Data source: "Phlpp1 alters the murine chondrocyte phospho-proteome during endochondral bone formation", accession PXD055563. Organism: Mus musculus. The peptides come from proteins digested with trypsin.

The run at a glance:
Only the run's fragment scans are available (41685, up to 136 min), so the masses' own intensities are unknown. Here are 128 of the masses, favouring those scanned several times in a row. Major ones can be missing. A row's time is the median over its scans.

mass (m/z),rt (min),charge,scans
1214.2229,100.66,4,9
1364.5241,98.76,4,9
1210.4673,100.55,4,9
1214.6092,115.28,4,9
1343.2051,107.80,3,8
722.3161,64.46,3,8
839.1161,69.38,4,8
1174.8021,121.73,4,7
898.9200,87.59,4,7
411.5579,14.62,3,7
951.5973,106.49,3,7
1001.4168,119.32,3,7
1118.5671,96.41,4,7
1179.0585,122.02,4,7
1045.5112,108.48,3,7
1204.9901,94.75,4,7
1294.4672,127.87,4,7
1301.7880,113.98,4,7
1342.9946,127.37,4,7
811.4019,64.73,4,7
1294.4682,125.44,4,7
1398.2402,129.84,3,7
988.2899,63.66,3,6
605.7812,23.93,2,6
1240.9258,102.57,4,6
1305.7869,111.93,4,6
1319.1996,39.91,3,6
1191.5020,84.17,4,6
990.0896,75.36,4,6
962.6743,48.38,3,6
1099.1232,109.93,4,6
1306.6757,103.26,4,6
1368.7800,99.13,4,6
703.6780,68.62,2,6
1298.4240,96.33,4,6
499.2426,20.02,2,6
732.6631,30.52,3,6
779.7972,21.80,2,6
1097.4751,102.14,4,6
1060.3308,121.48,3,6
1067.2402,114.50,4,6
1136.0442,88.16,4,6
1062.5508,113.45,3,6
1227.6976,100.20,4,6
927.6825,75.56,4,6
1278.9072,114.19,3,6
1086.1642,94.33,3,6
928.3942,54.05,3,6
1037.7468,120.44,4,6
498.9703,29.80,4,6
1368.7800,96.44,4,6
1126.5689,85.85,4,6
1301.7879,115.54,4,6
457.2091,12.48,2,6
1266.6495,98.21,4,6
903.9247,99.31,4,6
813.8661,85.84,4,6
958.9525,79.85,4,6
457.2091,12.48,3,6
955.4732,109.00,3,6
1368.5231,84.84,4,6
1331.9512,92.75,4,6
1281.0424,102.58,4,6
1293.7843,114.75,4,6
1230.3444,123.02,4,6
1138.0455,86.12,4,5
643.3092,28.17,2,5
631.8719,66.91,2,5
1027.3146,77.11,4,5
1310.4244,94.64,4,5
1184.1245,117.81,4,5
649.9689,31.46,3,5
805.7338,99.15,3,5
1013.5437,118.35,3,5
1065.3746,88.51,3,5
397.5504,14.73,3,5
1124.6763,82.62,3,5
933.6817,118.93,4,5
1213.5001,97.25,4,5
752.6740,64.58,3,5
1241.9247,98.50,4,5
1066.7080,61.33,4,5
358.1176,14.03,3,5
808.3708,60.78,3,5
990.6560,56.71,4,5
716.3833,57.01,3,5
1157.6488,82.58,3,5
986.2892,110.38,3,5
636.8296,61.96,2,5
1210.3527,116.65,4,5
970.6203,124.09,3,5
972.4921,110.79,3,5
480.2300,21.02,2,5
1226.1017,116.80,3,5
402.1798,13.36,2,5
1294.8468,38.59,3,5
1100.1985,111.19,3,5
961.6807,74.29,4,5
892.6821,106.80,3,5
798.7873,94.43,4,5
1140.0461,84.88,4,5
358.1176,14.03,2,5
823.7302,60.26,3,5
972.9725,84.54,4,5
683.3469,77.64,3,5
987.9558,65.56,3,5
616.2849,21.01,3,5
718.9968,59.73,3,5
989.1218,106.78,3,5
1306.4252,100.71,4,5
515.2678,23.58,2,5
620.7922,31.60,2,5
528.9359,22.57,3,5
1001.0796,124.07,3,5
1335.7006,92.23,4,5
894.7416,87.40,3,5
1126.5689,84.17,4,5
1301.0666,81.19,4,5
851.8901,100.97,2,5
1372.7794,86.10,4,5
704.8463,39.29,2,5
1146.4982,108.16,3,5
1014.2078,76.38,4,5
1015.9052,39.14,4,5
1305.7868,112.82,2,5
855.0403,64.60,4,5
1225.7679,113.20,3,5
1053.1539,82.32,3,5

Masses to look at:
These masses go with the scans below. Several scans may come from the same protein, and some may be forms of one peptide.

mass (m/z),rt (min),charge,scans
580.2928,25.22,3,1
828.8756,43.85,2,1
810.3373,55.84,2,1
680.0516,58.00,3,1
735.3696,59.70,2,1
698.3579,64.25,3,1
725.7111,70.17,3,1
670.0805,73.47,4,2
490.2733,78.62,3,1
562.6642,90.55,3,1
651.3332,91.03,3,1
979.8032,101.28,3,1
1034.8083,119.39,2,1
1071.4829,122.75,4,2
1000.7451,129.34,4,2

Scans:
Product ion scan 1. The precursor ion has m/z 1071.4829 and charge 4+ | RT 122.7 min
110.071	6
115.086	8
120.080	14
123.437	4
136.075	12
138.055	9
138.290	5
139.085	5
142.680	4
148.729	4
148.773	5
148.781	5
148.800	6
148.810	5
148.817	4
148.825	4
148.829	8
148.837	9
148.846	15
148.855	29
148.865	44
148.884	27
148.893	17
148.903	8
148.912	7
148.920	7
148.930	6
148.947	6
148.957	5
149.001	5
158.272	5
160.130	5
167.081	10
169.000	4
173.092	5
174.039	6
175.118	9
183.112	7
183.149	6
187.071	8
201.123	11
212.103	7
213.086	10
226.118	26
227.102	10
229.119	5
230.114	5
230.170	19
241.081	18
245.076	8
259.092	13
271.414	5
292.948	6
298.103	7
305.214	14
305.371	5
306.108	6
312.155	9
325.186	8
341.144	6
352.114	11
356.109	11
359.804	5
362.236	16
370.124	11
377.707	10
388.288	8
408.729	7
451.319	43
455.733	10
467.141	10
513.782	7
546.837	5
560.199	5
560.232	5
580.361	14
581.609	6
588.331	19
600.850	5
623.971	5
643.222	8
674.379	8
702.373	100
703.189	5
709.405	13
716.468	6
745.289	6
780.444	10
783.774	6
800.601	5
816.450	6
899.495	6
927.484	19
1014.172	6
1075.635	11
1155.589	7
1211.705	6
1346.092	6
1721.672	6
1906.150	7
Sequence: [TMTpro]-GPENPQVEVLS[Phospho]EEEGEEEEEEEDILS[Phospho]LAEEK[TMTpro]
Certainty: 90%
Assigned peaks:
305.214 intact tag
325.186 internal-PQV
341.144 internal-PEN
362.236 b1
451.319 y1
580.361 y2
588.331 b3
674.379 a4
702.373 b4
709.405 y3
780.444 y4
899.495 a6
927.484 b6
1075.635 y7-98
1155.589 b8

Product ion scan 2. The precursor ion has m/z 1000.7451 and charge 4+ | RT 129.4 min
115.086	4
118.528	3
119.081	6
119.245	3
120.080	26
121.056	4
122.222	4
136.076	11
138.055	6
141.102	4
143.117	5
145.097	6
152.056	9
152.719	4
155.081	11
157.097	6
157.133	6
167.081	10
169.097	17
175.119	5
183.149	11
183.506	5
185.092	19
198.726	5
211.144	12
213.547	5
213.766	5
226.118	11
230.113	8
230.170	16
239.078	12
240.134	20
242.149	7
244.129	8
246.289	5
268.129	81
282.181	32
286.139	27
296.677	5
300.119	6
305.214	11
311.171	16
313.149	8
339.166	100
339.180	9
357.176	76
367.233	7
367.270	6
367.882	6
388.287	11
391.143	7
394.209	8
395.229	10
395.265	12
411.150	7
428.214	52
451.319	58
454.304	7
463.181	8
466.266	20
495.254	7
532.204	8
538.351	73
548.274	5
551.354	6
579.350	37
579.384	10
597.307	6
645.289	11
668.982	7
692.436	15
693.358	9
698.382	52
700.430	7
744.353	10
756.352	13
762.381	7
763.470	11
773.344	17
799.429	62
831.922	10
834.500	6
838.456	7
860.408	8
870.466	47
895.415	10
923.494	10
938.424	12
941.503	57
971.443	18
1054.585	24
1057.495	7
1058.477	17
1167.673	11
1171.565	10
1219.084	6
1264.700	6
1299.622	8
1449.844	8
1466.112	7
Sequence: [Acetyl]-AATAAVS[Phospho]PSDYLQPAAATTQDSQPSPLALLAATC[Carbamidomethyl]SK[TMTpro]
Certainty: 85%
Other candidates: something unlisted, 15%
Assigned peaks:
136.076 imm. Y
141.102 internal-PA-28
157.097 a2
167.081 b2-18
169.097 internal-PA
183.149 internal-PL-28
185.092 b2
211.144 internal-PL
226.118 internal-QP
230.113 internal-TQ
240.134 internal-PAA
242.149 internal-LQ
244.129 internal-ATA
268.129 b3-18
282.181 internal-PLA
286.139 b3
300.119 internal-PSD
305.214 intact tag
311.171 internal-PAAA
313.149 internal-SQP
339.166 b4-18
357.176 b4
395.229 internal-PSPL
395.265 internal-PLAL
428.214 b5
451.319 y1
463.181 internal-PSDY
466.266 internal-PSPLA
538.351 y2
579.350 internal-PSPLAL
579.384 internal-PLALLA
693.358 b8-98
698.382 y3
799.429 y4
870.466 y5
895.415 b10-98
923.494 y6-18
941.503 y6
1054.585 y7
1058.477 b11-98
1167.673 y8
1171.565 b12-98
1299.622 b13-98

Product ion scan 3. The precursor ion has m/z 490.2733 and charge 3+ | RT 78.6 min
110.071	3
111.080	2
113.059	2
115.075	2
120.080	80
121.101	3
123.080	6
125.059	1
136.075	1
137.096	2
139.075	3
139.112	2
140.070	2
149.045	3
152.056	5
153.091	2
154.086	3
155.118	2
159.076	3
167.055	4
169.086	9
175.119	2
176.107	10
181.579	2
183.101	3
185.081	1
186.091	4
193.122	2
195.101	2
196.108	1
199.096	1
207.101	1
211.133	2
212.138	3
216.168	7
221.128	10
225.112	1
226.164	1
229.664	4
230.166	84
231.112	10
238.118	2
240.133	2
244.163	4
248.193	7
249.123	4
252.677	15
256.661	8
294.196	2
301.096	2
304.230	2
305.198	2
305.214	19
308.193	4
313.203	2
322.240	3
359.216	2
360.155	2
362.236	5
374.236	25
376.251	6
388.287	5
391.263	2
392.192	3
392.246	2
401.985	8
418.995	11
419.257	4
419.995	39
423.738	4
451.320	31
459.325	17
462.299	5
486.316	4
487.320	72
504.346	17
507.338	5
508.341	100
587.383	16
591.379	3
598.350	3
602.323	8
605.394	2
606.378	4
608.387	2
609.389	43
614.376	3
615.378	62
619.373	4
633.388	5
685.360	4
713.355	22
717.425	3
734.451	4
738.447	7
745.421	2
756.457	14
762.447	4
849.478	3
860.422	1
Sequence: [TMTpro]-S[Phospho]LQFTGK[TMTpro]
Certainty: 99%
Assigned peaks:
120.080 imm. F
159.076 internal-TG
221.128 internal-FT-28
226.164 y1^2+
231.112 internal-FT-18
249.123 internal-FT
305.198 y3^2+
305.214 intact tag
451.320 y1
487.320 b2-98
508.341 y2
591.379 y3-18
609.389 y3
615.378 b3-98
685.360 a3
713.355 b3
738.447 y4-18
756.457 y4
762.447 b4-98
860.422 b4

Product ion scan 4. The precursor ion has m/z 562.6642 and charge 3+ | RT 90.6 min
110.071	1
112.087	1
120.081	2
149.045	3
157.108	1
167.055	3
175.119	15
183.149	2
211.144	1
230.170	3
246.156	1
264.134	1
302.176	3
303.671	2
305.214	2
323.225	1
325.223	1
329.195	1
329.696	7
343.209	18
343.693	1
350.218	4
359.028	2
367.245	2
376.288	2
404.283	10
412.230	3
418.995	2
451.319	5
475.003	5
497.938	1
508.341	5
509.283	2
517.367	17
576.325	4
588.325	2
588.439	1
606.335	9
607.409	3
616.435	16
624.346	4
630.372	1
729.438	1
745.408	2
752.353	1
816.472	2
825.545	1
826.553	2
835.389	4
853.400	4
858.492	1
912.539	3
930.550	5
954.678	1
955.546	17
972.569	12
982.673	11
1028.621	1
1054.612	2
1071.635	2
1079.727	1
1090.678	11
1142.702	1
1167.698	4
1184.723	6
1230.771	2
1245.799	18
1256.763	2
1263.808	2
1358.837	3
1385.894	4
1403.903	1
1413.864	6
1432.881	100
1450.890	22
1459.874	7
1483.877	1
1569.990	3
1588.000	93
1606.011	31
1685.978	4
Sequence: [TMTpro]-VLVPLRPPS[Phospho]PAR
Certainty: 99%
Assigned peaks:
112.087 imm. R-17
157.108 y1-18
175.119 y1
246.156 y2
303.671 y6-98^2+
305.214 intact tag
343.209 y3
367.245 internal-PLR
376.288 a1
404.283 b1
412.230 y4-98
509.283 y5-98
517.367 b2
588.439 a3
606.335 y6-98
616.435 b3
954.678 a6
972.569 y9-98
982.673 b6
1071.635 y10-98
1079.727 b7
1184.723 y11-98
1245.799 b9-98
1685.978 parent

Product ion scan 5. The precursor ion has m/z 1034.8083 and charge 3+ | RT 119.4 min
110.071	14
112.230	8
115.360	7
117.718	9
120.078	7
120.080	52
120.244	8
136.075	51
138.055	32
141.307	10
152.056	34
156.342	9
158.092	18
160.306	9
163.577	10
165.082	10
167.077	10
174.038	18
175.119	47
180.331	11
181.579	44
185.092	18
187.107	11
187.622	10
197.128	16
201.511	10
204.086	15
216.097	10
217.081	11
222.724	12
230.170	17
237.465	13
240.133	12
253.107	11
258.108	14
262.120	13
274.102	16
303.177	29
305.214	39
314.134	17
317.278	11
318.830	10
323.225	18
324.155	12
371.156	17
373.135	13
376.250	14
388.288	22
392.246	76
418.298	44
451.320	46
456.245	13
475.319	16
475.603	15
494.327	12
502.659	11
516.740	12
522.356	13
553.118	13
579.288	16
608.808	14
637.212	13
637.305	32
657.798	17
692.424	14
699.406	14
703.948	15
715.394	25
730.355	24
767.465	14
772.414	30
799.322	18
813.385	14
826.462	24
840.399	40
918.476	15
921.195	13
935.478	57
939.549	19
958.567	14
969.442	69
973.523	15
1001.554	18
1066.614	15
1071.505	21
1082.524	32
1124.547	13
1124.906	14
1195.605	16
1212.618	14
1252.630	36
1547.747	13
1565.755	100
Sequence: [TMTpro]-SPPEGYAS[Phospho]DTFPSEGLLEFNFEQR as its M+1 isotope
Certainty: 75%
Other candidates: [TMTpro]-SPPEGYASDT[Phospho]FPSEGLLEFNFEQR as its M+1 isotope, 20%
The fragments leave the site open.
Assigned peaks, assuming the first:
120.080 imm. F
136.075 imm. Y
158.092 y1-17
175.119 y1
274.102 internal-SEG
303.177 y2
305.214 intact tag
314.134 internal-PSE
324.155 internal-PPE
371.156 internal-PSEG
392.246 b1
579.288 y4
715.394 b4
772.414 b5
840.399 y6
935.478 b6
969.442 y7
1082.524 y8
1195.605 y9
1252.630 y10
1547.747 y13-18
1565.755 y13

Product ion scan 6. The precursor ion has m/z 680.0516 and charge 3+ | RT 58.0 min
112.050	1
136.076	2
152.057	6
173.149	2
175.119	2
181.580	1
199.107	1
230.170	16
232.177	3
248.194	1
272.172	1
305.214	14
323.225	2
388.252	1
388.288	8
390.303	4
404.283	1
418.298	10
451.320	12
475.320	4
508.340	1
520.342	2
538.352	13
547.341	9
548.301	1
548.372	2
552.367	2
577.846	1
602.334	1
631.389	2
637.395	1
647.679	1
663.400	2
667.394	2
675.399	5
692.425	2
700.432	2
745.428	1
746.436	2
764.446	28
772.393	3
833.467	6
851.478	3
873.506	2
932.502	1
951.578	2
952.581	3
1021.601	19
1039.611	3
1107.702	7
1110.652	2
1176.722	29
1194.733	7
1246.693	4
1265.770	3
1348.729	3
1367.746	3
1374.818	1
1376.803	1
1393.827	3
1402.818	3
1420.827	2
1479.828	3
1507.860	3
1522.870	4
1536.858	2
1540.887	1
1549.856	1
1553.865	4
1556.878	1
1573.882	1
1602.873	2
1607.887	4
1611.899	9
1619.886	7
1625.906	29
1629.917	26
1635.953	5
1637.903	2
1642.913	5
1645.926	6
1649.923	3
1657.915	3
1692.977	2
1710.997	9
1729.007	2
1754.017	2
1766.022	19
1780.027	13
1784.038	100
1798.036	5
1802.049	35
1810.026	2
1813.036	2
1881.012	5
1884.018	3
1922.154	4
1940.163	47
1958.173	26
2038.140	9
Sequence: [TMTpro]-LEQK[TMTpro]S[Phospho]PESK[TMTpro]
Certainty: 99%
Assigned peaks:
305.214 intact tag
390.303 a1
418.298 b1
451.320 y1
520.342 y2-18
538.352 y2
547.341 b2
637.395 b6-98^2+
667.394 y3
675.399 b3
745.428 b8-98^2+
746.436 y4-18
764.446 y4
833.467 y5-98
1107.702 b4
1176.722 b5-98
1265.770 y6-98
1393.827 y7-98
1402.818 b7-98
1522.870 y8-98
2038.140 parent

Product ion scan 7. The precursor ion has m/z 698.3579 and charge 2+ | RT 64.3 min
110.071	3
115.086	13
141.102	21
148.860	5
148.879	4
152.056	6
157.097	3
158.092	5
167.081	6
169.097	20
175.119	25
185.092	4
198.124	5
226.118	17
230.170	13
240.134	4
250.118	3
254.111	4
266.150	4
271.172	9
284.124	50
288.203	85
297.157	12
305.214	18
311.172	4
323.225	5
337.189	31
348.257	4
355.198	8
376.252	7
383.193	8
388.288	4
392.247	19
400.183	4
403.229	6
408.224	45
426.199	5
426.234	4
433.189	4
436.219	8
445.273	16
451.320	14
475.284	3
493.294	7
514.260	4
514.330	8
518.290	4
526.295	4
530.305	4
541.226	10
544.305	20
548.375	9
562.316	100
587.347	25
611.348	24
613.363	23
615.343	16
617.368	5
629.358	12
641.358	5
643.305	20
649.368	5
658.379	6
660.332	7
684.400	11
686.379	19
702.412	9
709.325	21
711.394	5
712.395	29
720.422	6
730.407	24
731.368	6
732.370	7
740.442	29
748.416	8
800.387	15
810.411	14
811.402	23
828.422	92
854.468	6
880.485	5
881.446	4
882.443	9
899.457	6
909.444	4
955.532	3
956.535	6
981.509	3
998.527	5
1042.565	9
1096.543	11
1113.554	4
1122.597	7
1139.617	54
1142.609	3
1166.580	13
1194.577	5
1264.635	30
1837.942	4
Sequence: unassigned

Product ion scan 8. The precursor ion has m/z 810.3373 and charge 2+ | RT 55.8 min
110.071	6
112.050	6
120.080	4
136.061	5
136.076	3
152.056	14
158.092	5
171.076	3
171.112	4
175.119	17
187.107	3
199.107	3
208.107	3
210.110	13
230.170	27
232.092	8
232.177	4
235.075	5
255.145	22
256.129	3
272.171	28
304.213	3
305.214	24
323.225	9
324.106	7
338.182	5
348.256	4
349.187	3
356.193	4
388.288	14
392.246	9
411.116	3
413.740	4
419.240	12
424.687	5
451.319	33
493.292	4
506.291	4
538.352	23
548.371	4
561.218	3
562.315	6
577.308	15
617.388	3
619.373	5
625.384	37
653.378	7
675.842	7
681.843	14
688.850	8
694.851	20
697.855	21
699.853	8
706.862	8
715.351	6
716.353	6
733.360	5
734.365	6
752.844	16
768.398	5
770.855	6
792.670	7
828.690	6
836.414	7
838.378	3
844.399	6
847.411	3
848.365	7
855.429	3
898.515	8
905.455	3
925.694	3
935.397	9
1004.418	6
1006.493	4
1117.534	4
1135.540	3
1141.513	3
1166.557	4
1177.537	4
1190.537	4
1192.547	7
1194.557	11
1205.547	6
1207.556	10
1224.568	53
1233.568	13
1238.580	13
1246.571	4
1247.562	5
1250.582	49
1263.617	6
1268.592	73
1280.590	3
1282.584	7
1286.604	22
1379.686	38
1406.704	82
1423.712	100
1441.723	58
Sequence: [TMTpro]-STS[Phospho]ESS[Phospho]ASFPR
Certainty: 50%
Other candidates: [TMTpro]-STS[Phospho]ES[Phospho]SASFPR, 35%; something unlisted, 15%
The fragments leave the site open.
Assigned peaks, assuming the first:
120.080 imm. F
158.092 y1-17
175.119 y1
255.145 y2-17
272.171 y2
305.214 intact tag
392.246 b1
419.240 y3
493.292 b2
562.315 b3-98
577.308 y5
733.360 y7-98

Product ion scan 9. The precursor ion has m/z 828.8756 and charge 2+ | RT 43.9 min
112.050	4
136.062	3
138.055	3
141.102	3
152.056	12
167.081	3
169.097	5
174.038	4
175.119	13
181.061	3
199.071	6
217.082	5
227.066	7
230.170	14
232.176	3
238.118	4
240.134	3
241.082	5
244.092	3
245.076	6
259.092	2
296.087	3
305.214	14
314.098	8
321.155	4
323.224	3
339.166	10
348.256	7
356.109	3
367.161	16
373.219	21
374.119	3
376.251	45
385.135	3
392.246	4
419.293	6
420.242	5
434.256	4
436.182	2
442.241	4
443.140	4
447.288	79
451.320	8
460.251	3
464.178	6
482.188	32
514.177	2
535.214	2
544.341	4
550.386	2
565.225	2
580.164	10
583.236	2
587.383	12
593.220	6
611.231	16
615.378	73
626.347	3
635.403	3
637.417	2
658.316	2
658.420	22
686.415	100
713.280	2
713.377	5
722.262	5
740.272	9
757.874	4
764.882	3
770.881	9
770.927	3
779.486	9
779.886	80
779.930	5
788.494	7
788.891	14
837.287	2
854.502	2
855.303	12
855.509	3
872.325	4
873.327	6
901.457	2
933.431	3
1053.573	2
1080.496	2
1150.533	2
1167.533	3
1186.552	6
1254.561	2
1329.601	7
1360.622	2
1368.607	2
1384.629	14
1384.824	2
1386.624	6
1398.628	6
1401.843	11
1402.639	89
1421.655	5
Sequence: [TMTpro]-SSFSSTSES[Phospho]PTR
Certainty: 50%
Other candidates: [TMTpro]-SSFSSTS[Phospho]ESPTR, 45%
The fragments leave the site open.
Assigned peaks, assuming the first:
175.119 y1
305.214 intact tag
373.219 y3
392.246 b1
442.241 y4-98
464.178 y8-17^2+
626.347 b3
658.316 y6-98
713.377 b4
779.886 parent-98^2+
901.457 b6
933.431 y9-98
1080.496 y10-98
1167.533 y11-98
1186.552 b9-98

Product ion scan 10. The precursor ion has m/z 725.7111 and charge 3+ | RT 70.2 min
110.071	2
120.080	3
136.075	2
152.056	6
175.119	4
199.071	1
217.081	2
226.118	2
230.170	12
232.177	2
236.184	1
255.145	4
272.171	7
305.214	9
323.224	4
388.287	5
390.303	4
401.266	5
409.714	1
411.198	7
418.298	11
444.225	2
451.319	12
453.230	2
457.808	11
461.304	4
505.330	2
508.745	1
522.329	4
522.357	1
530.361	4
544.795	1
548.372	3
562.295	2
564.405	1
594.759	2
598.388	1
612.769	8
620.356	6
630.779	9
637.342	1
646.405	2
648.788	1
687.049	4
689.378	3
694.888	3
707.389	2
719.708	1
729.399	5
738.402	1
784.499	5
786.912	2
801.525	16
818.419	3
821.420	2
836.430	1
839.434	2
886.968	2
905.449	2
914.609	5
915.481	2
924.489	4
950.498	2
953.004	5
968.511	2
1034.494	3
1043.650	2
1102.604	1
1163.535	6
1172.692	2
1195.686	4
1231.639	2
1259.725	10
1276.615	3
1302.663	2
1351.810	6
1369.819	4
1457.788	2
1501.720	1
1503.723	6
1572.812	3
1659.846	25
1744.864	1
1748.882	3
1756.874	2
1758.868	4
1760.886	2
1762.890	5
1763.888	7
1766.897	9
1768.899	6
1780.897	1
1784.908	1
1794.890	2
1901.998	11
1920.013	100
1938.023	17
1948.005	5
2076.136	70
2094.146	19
Sequence: [TMTpro]-ISDS[Phospho]ESEELPK[TMTpro]PR
Certainty: 80%
Other candidates: [TMTpro]-ISDSES[Phospho]EELPK[TMTpro]PR, 20%
The fragments leave the site open.
Assigned peaks, assuming the first:
175.119 y1
255.145 y2-17
272.171 y2
305.214 intact tag
390.303 a1
401.266 y4^2+
418.298 b1
457.808 y5^2+
505.330 b2
522.329 y6^2+
620.356 b3
689.378 b4-98
694.888 y9^2+
719.708 parent-18^3+
729.399 y10-98^2+
784.499 y4-17
786.912 y11-98^2+
801.525 y4
818.419 b5-98
905.449 b6-98
914.609 y5
1034.494 b7-98
1043.650 y6
1163.535 b8-98
1172.692 y7
1259.725 y8
1276.615 b9-98
1457.788 y10-98
1572.812 y11-98
1659.846 y12-98

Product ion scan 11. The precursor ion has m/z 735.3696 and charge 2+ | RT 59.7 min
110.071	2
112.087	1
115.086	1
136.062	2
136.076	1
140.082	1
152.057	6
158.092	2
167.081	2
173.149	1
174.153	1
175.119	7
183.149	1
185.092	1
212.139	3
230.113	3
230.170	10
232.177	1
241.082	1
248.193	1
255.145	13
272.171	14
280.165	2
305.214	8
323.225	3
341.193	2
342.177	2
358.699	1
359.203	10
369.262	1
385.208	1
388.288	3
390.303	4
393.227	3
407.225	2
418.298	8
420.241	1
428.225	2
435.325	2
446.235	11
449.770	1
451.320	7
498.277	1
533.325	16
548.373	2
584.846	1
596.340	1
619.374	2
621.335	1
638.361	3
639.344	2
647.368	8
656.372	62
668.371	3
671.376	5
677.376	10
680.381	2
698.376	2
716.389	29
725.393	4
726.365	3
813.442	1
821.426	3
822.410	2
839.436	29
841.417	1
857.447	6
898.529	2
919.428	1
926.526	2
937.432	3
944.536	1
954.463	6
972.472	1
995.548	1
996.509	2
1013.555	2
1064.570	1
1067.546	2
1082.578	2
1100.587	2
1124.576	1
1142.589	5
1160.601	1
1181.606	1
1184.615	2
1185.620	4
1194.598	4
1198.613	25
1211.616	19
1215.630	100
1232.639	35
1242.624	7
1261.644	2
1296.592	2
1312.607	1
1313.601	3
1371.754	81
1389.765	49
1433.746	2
Sequence: [TMTpro]-LDNS[Phospho]PISSPR
Certainty: 99%
Assigned peaks:
112.087 imm. R-17
158.092 y1-17
175.119 y1
255.145 y2-17
272.171 y2
280.165 y5^2+
305.214 intact tag
341.193 y3-18
342.177 y3-17
359.203 y3
385.208 internal-PISS
390.303 a1
418.298 b1
428.225 y4-18
446.235 y4
533.325 b2
619.374 a3
638.361 y6-18
639.344 y6-17
647.368 b3
656.372 y6
716.389 b4-98
725.393 y7-98
726.365 parent-18^2+
813.442 b5-98
839.436 y8-98
926.526 b6-98
954.463 y9-98
1013.555 b7-98
1100.587 b8-98

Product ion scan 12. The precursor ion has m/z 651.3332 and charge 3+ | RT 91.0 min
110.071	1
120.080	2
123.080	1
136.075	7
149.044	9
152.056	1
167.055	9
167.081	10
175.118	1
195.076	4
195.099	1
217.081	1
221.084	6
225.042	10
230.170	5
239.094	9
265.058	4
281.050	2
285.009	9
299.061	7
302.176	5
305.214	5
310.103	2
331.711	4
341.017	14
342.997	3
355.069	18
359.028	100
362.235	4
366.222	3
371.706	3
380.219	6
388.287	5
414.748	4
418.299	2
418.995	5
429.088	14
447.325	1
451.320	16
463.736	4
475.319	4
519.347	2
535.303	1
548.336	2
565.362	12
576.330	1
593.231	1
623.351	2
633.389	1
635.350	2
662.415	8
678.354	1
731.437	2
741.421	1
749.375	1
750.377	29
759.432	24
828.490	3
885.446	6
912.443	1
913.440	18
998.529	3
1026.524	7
Sequence: [TMTpro]-GIC[Carbamidomethyl]DYLPS[Phospho]PNK[TMTpro]
Certainty: 99%
Assigned peaks:
136.075 imm. Y
305.214 intact tag
331.711 y3^2+
362.235 b1
366.222 y4-98^2+
414.748 y5-98^2+
447.325 a2
451.320 y1
463.736 y5^2+
475.319 b2
548.336 y2-17
565.362 y2
635.350 b3
662.415 y3
731.437 y4-98
750.377 b4
828.490 y5-98
885.446 a5
913.440 b5
998.529 a6
1026.524 b6

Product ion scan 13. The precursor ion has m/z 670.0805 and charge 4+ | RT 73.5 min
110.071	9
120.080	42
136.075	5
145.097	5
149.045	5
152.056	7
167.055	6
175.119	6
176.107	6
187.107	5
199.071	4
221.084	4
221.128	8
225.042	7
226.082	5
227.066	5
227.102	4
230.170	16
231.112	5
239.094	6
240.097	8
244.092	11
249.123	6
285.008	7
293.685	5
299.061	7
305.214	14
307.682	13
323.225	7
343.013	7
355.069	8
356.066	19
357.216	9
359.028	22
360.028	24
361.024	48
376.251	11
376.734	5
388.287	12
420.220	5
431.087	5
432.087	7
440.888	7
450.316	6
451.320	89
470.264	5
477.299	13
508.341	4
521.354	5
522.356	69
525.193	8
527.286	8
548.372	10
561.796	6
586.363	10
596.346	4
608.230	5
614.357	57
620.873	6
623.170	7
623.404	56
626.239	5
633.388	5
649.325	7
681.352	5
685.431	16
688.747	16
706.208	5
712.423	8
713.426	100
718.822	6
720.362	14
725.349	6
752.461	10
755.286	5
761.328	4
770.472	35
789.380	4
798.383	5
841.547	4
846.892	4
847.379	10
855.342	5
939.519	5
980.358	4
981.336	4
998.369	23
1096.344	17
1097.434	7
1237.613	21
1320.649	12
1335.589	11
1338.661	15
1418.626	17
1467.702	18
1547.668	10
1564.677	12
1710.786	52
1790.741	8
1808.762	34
Sequence: [TMTpro]-ATHVPENS[Phospho]DTEQDVFTAK[TMTpro]
Certainty: 99%
Assigned peaks:
110.071 imm. H
120.080 imm. F
221.128 internal-FT-28
226.082 internal-EN-18
227.102 internal-PE
231.112 internal-FT-18
244.092 internal-EN
249.123 internal-FT
305.214 intact tag
307.682 b3^2+
357.216 b4^2+
376.251 b1
376.734 y4-18^2+
451.320 y1
470.264 b6^2+
477.299 b2
522.356 y2
527.286 b7^2+
561.796 b8-98^2+
586.363 a3
596.346 b3-18
614.357 b3
623.170 internal-PENS[Phospho]D
623.404 y3
685.431 a4
713.426 b4
718.822 b10^2+
720.362 y10-18^2+
752.461 y4-18
770.472 y4
798.383 b12-98^2+
847.379 b12^2+
939.519 b6
1237.613 b9-98
1335.589 b9
1338.661 b10-98
1418.626 b10-18
1467.702 b11-98
1547.668 b11-18
1710.786 b13-98
1790.741 b13-18
1808.762 b13

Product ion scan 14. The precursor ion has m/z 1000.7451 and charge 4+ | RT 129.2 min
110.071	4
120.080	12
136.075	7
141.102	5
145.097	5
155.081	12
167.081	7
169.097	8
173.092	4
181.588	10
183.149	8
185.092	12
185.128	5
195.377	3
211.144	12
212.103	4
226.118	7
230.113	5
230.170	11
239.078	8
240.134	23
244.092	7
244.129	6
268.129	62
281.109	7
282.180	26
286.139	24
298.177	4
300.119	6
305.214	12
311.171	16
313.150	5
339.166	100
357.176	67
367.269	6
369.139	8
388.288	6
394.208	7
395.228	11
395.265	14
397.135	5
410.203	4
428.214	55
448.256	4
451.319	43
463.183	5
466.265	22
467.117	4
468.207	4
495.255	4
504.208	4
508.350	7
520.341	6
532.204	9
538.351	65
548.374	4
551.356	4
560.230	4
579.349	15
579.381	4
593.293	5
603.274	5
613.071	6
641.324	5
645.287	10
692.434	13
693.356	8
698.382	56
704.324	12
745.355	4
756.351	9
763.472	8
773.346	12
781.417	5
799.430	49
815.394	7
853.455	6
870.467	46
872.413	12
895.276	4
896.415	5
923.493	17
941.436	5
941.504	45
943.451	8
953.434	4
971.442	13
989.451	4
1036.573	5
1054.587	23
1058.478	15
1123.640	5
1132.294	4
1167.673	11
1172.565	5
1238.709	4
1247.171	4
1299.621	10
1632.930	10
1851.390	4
The same precursor as scan 2 and at about the same time. Recurring here: scan 2's y1, y2, y3, y4, y5, y6, y7 and y8.
Sequence: [Acetyl]-AATAAVS[Phospho]PSDYLQPAAATTQDSQPSPLALLAATC[Carbamidomethyl]SK[TMTpro]
Certainty: 85%
Other candidates: something unlisted, 15%
Assigned peaks:
136.075 imm. Y
141.102 internal-PA-28
145.097 internal-AT-28
155.081 internal-AT-18
167.081 b2-18
169.097 internal-PA
173.092 internal-AT
183.149 internal-PL-28
185.092 b2
185.128 internal-LA
211.144 internal-PL
212.103 internal-TQ-18
226.118 internal-QP
230.113 internal-TQ
240.134 internal-PAA
244.092 internal-QD
244.129 internal-ATA
268.129 b3-18
282.180 internal-PLA
286.139 b3
298.177 internal-SPL
300.119 internal-PSD
305.214 intact tag
311.171 internal-PAAA
313.150 internal-SQP
339.166 b4-18
357.176 b4
395.228 internal-PSPL
395.265 internal-PLAL
410.203 b5-18
428.214 b5
451.319 y1
463.183 internal-PSDY
466.265 internal-PSPLA
467.117 internal-S[Phospho]PSD
508.350 internal-PLALL
520.341 y2-18
538.351 y2
579.349 internal-PSPLAL
693.356 b8-98
698.382 y3
704.324 internal-PSDYLQ
781.417 y4-18
799.430 y4
870.467 y5
923.493 y6-18
941.504 y6
1036.573 y7-18
1054.587 y7
1058.478 b11-98
1167.673 y8
1238.709 y9
1299.621 b13-98
1632.930 y13

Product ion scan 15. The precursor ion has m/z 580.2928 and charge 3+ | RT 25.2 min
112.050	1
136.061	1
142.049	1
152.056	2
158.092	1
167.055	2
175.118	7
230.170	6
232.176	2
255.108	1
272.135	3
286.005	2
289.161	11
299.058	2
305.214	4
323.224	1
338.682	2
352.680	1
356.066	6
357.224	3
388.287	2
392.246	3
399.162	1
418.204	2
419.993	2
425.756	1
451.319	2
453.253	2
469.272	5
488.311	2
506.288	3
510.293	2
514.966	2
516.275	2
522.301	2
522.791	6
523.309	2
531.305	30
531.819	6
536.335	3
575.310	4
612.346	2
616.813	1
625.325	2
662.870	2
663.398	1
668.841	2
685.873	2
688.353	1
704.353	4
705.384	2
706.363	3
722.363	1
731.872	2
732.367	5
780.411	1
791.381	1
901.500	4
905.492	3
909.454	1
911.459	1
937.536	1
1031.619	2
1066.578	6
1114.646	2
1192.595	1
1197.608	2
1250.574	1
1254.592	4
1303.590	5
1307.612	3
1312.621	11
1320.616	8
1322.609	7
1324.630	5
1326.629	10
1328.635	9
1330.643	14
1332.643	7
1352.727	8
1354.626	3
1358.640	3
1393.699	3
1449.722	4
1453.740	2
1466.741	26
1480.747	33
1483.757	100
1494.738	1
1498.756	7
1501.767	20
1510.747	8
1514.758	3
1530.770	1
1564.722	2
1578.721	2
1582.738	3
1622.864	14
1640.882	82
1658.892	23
Sequence: [TMTpro]-SNS[Phospho]ESK[TMTpro]ENR
Certainty: 90%
Assigned peaks:
158.092 y1-17
175.118 y1
272.135 y2-17
289.161 y2
305.214 intact tag
392.246 b1
418.204 y3
425.756 y4^2+
469.272 y5^2+
506.288 b2
575.310 b3-98
612.346 b6-98^2+
625.325 y8-98^2+
704.353 b4-98
791.381 b5-98
937.536 y5
1066.578 y6
1352.727 b7-98

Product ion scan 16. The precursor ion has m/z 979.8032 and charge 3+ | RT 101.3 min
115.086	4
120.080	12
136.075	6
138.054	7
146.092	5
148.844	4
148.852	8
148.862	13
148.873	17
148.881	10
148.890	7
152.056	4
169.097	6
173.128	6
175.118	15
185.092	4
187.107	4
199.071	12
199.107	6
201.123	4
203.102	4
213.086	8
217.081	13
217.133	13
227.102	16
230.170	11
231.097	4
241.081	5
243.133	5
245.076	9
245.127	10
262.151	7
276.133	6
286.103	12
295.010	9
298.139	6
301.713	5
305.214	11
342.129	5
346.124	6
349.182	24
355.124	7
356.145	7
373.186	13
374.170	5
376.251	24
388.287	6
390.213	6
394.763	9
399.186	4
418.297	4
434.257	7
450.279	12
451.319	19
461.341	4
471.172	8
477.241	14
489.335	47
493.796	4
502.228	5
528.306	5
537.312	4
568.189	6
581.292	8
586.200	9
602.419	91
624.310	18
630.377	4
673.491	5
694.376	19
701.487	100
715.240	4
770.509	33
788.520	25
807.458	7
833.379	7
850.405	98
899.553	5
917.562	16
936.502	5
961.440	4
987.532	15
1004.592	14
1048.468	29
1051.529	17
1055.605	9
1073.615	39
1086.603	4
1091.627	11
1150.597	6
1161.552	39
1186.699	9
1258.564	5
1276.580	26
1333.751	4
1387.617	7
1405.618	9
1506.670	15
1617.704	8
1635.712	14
Sequence: [TMTpro]-AILVSESSIETEDLS[Phospho]EPEFQSSR
Certainty: 99%
Assigned peaks:
120.080 imm. F
169.097 internal-VS-18
173.128 internal-SI-28
175.118 y1
187.107 internal-VS
199.071 internal-SE-18
199.107 internal-EP-28
201.123 internal-SI
203.102 internal-ET-28
213.086 internal-ET-18
217.081 internal-SE
227.102 internal-EP
231.097 internal-ET
243.133 internal-IE
245.076 internal-ED
245.127 y2-17
262.151 y2
276.133 internal-FQ
305.214 intact tag
346.124 internal-TED
349.182 y3
356.145 internal-EPE
374.170 internal-PEF
376.251 b1
461.341 a2
477.241 y4
489.335 b2
502.228 internal-PEFQ
602.419 b3
624.310 y5
673.491 a4
701.487 b4
770.509 b5-18
788.520 b5
833.379 y7-17
850.405 y7
899.553 b6-18
917.562 b6
961.440 y8-18
1004.592 b7
1048.468 y9-98
1073.615 b8-18
1091.627 b8
1161.552 y10-98
1186.699 b9-18
1276.580 y11-98
1333.751 b10
1405.618 y12-98
1506.670 y13-98
1635.712 y14-98

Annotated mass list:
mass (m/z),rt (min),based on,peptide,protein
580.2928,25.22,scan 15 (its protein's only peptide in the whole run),[TMTpro]-SNS[Phospho]ESK[TMTpro]ENR,Larp1b (rests on one peptide)
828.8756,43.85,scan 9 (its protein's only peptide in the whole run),[TMTpro]-SSFSSTSES[Phospho]PTR (site uncertain),Stac2 (rests on one peptide)
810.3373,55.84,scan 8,[TMTpro]-STS[Phospho]ESS[Phospho]ASFPR (site uncertain),Szt2
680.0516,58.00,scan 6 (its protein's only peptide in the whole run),[TMTpro]-LEQK[TMTpro]S[Phospho]PESK[TMTpro],Znf32 (rests on one peptide)
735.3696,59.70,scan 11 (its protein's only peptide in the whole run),[TMTpro]-LDNS[Phospho]PISSPR,Zfc3h1 (rests on one peptide)
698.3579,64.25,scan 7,unlabelled,-
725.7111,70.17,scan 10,[TMTpro]-ISDS[Phospho]ESEELPK[TMTpro]PR (site uncertain),Iws1
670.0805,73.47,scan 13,[TMTpro]-ATHVPENS[Phospho]DTEQDVFTAK[TMTpro],Znf106
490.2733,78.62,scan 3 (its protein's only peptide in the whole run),[TMTpro]-S[Phospho]LQFTGK[TMTpro],Suco (rests on one peptide)
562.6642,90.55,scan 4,[TMTpro]-VLVPLRPPS[Phospho]PAR,Szt2
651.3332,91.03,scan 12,[TMTpro]-GIC[Carbamidomethyl]DYLPS[Phospho]PNK[TMTpro],Ankle2
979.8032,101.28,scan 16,[TMTpro]-AILVSESSIETEDLS[Phospho]EPEFQSSR,Szt2
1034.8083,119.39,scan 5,[TMTpro]-SPPEGYAS[Phospho]DTFPSEGLLEFNFEQR as its M+1 isotope (site uncertain),Znf106
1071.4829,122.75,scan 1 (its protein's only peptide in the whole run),[TMTpro]-GPENPQVEVLS[Phospho]EEEGEEEEEEEDILS[Phospho]LAEEK[TMTpro],Usp34 (rests on one peptide)
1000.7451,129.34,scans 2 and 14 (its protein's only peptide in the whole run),[Acetyl]-AATAAVS[Phospho]PSDYLQPAAATTQDSQPSPLALLAATC[Carbamidomethyl]SK[TMTpro],Sp2 (rests on one peptide)

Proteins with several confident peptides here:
- Scans 4, 8 and 16: 3 peptides of KICSTOR complex protein SZT2 (Szt2, A2A9C3). These scans cover residues 1381-1403, 1639-1649 and 2929-2940 of its 3431 residues.
- Scans 5 and 13: 2 peptides of Zinc finger protein 106 (Znf106, O88466). These scans cover residues 315-338 and 1374-1391 of its 1888 residues.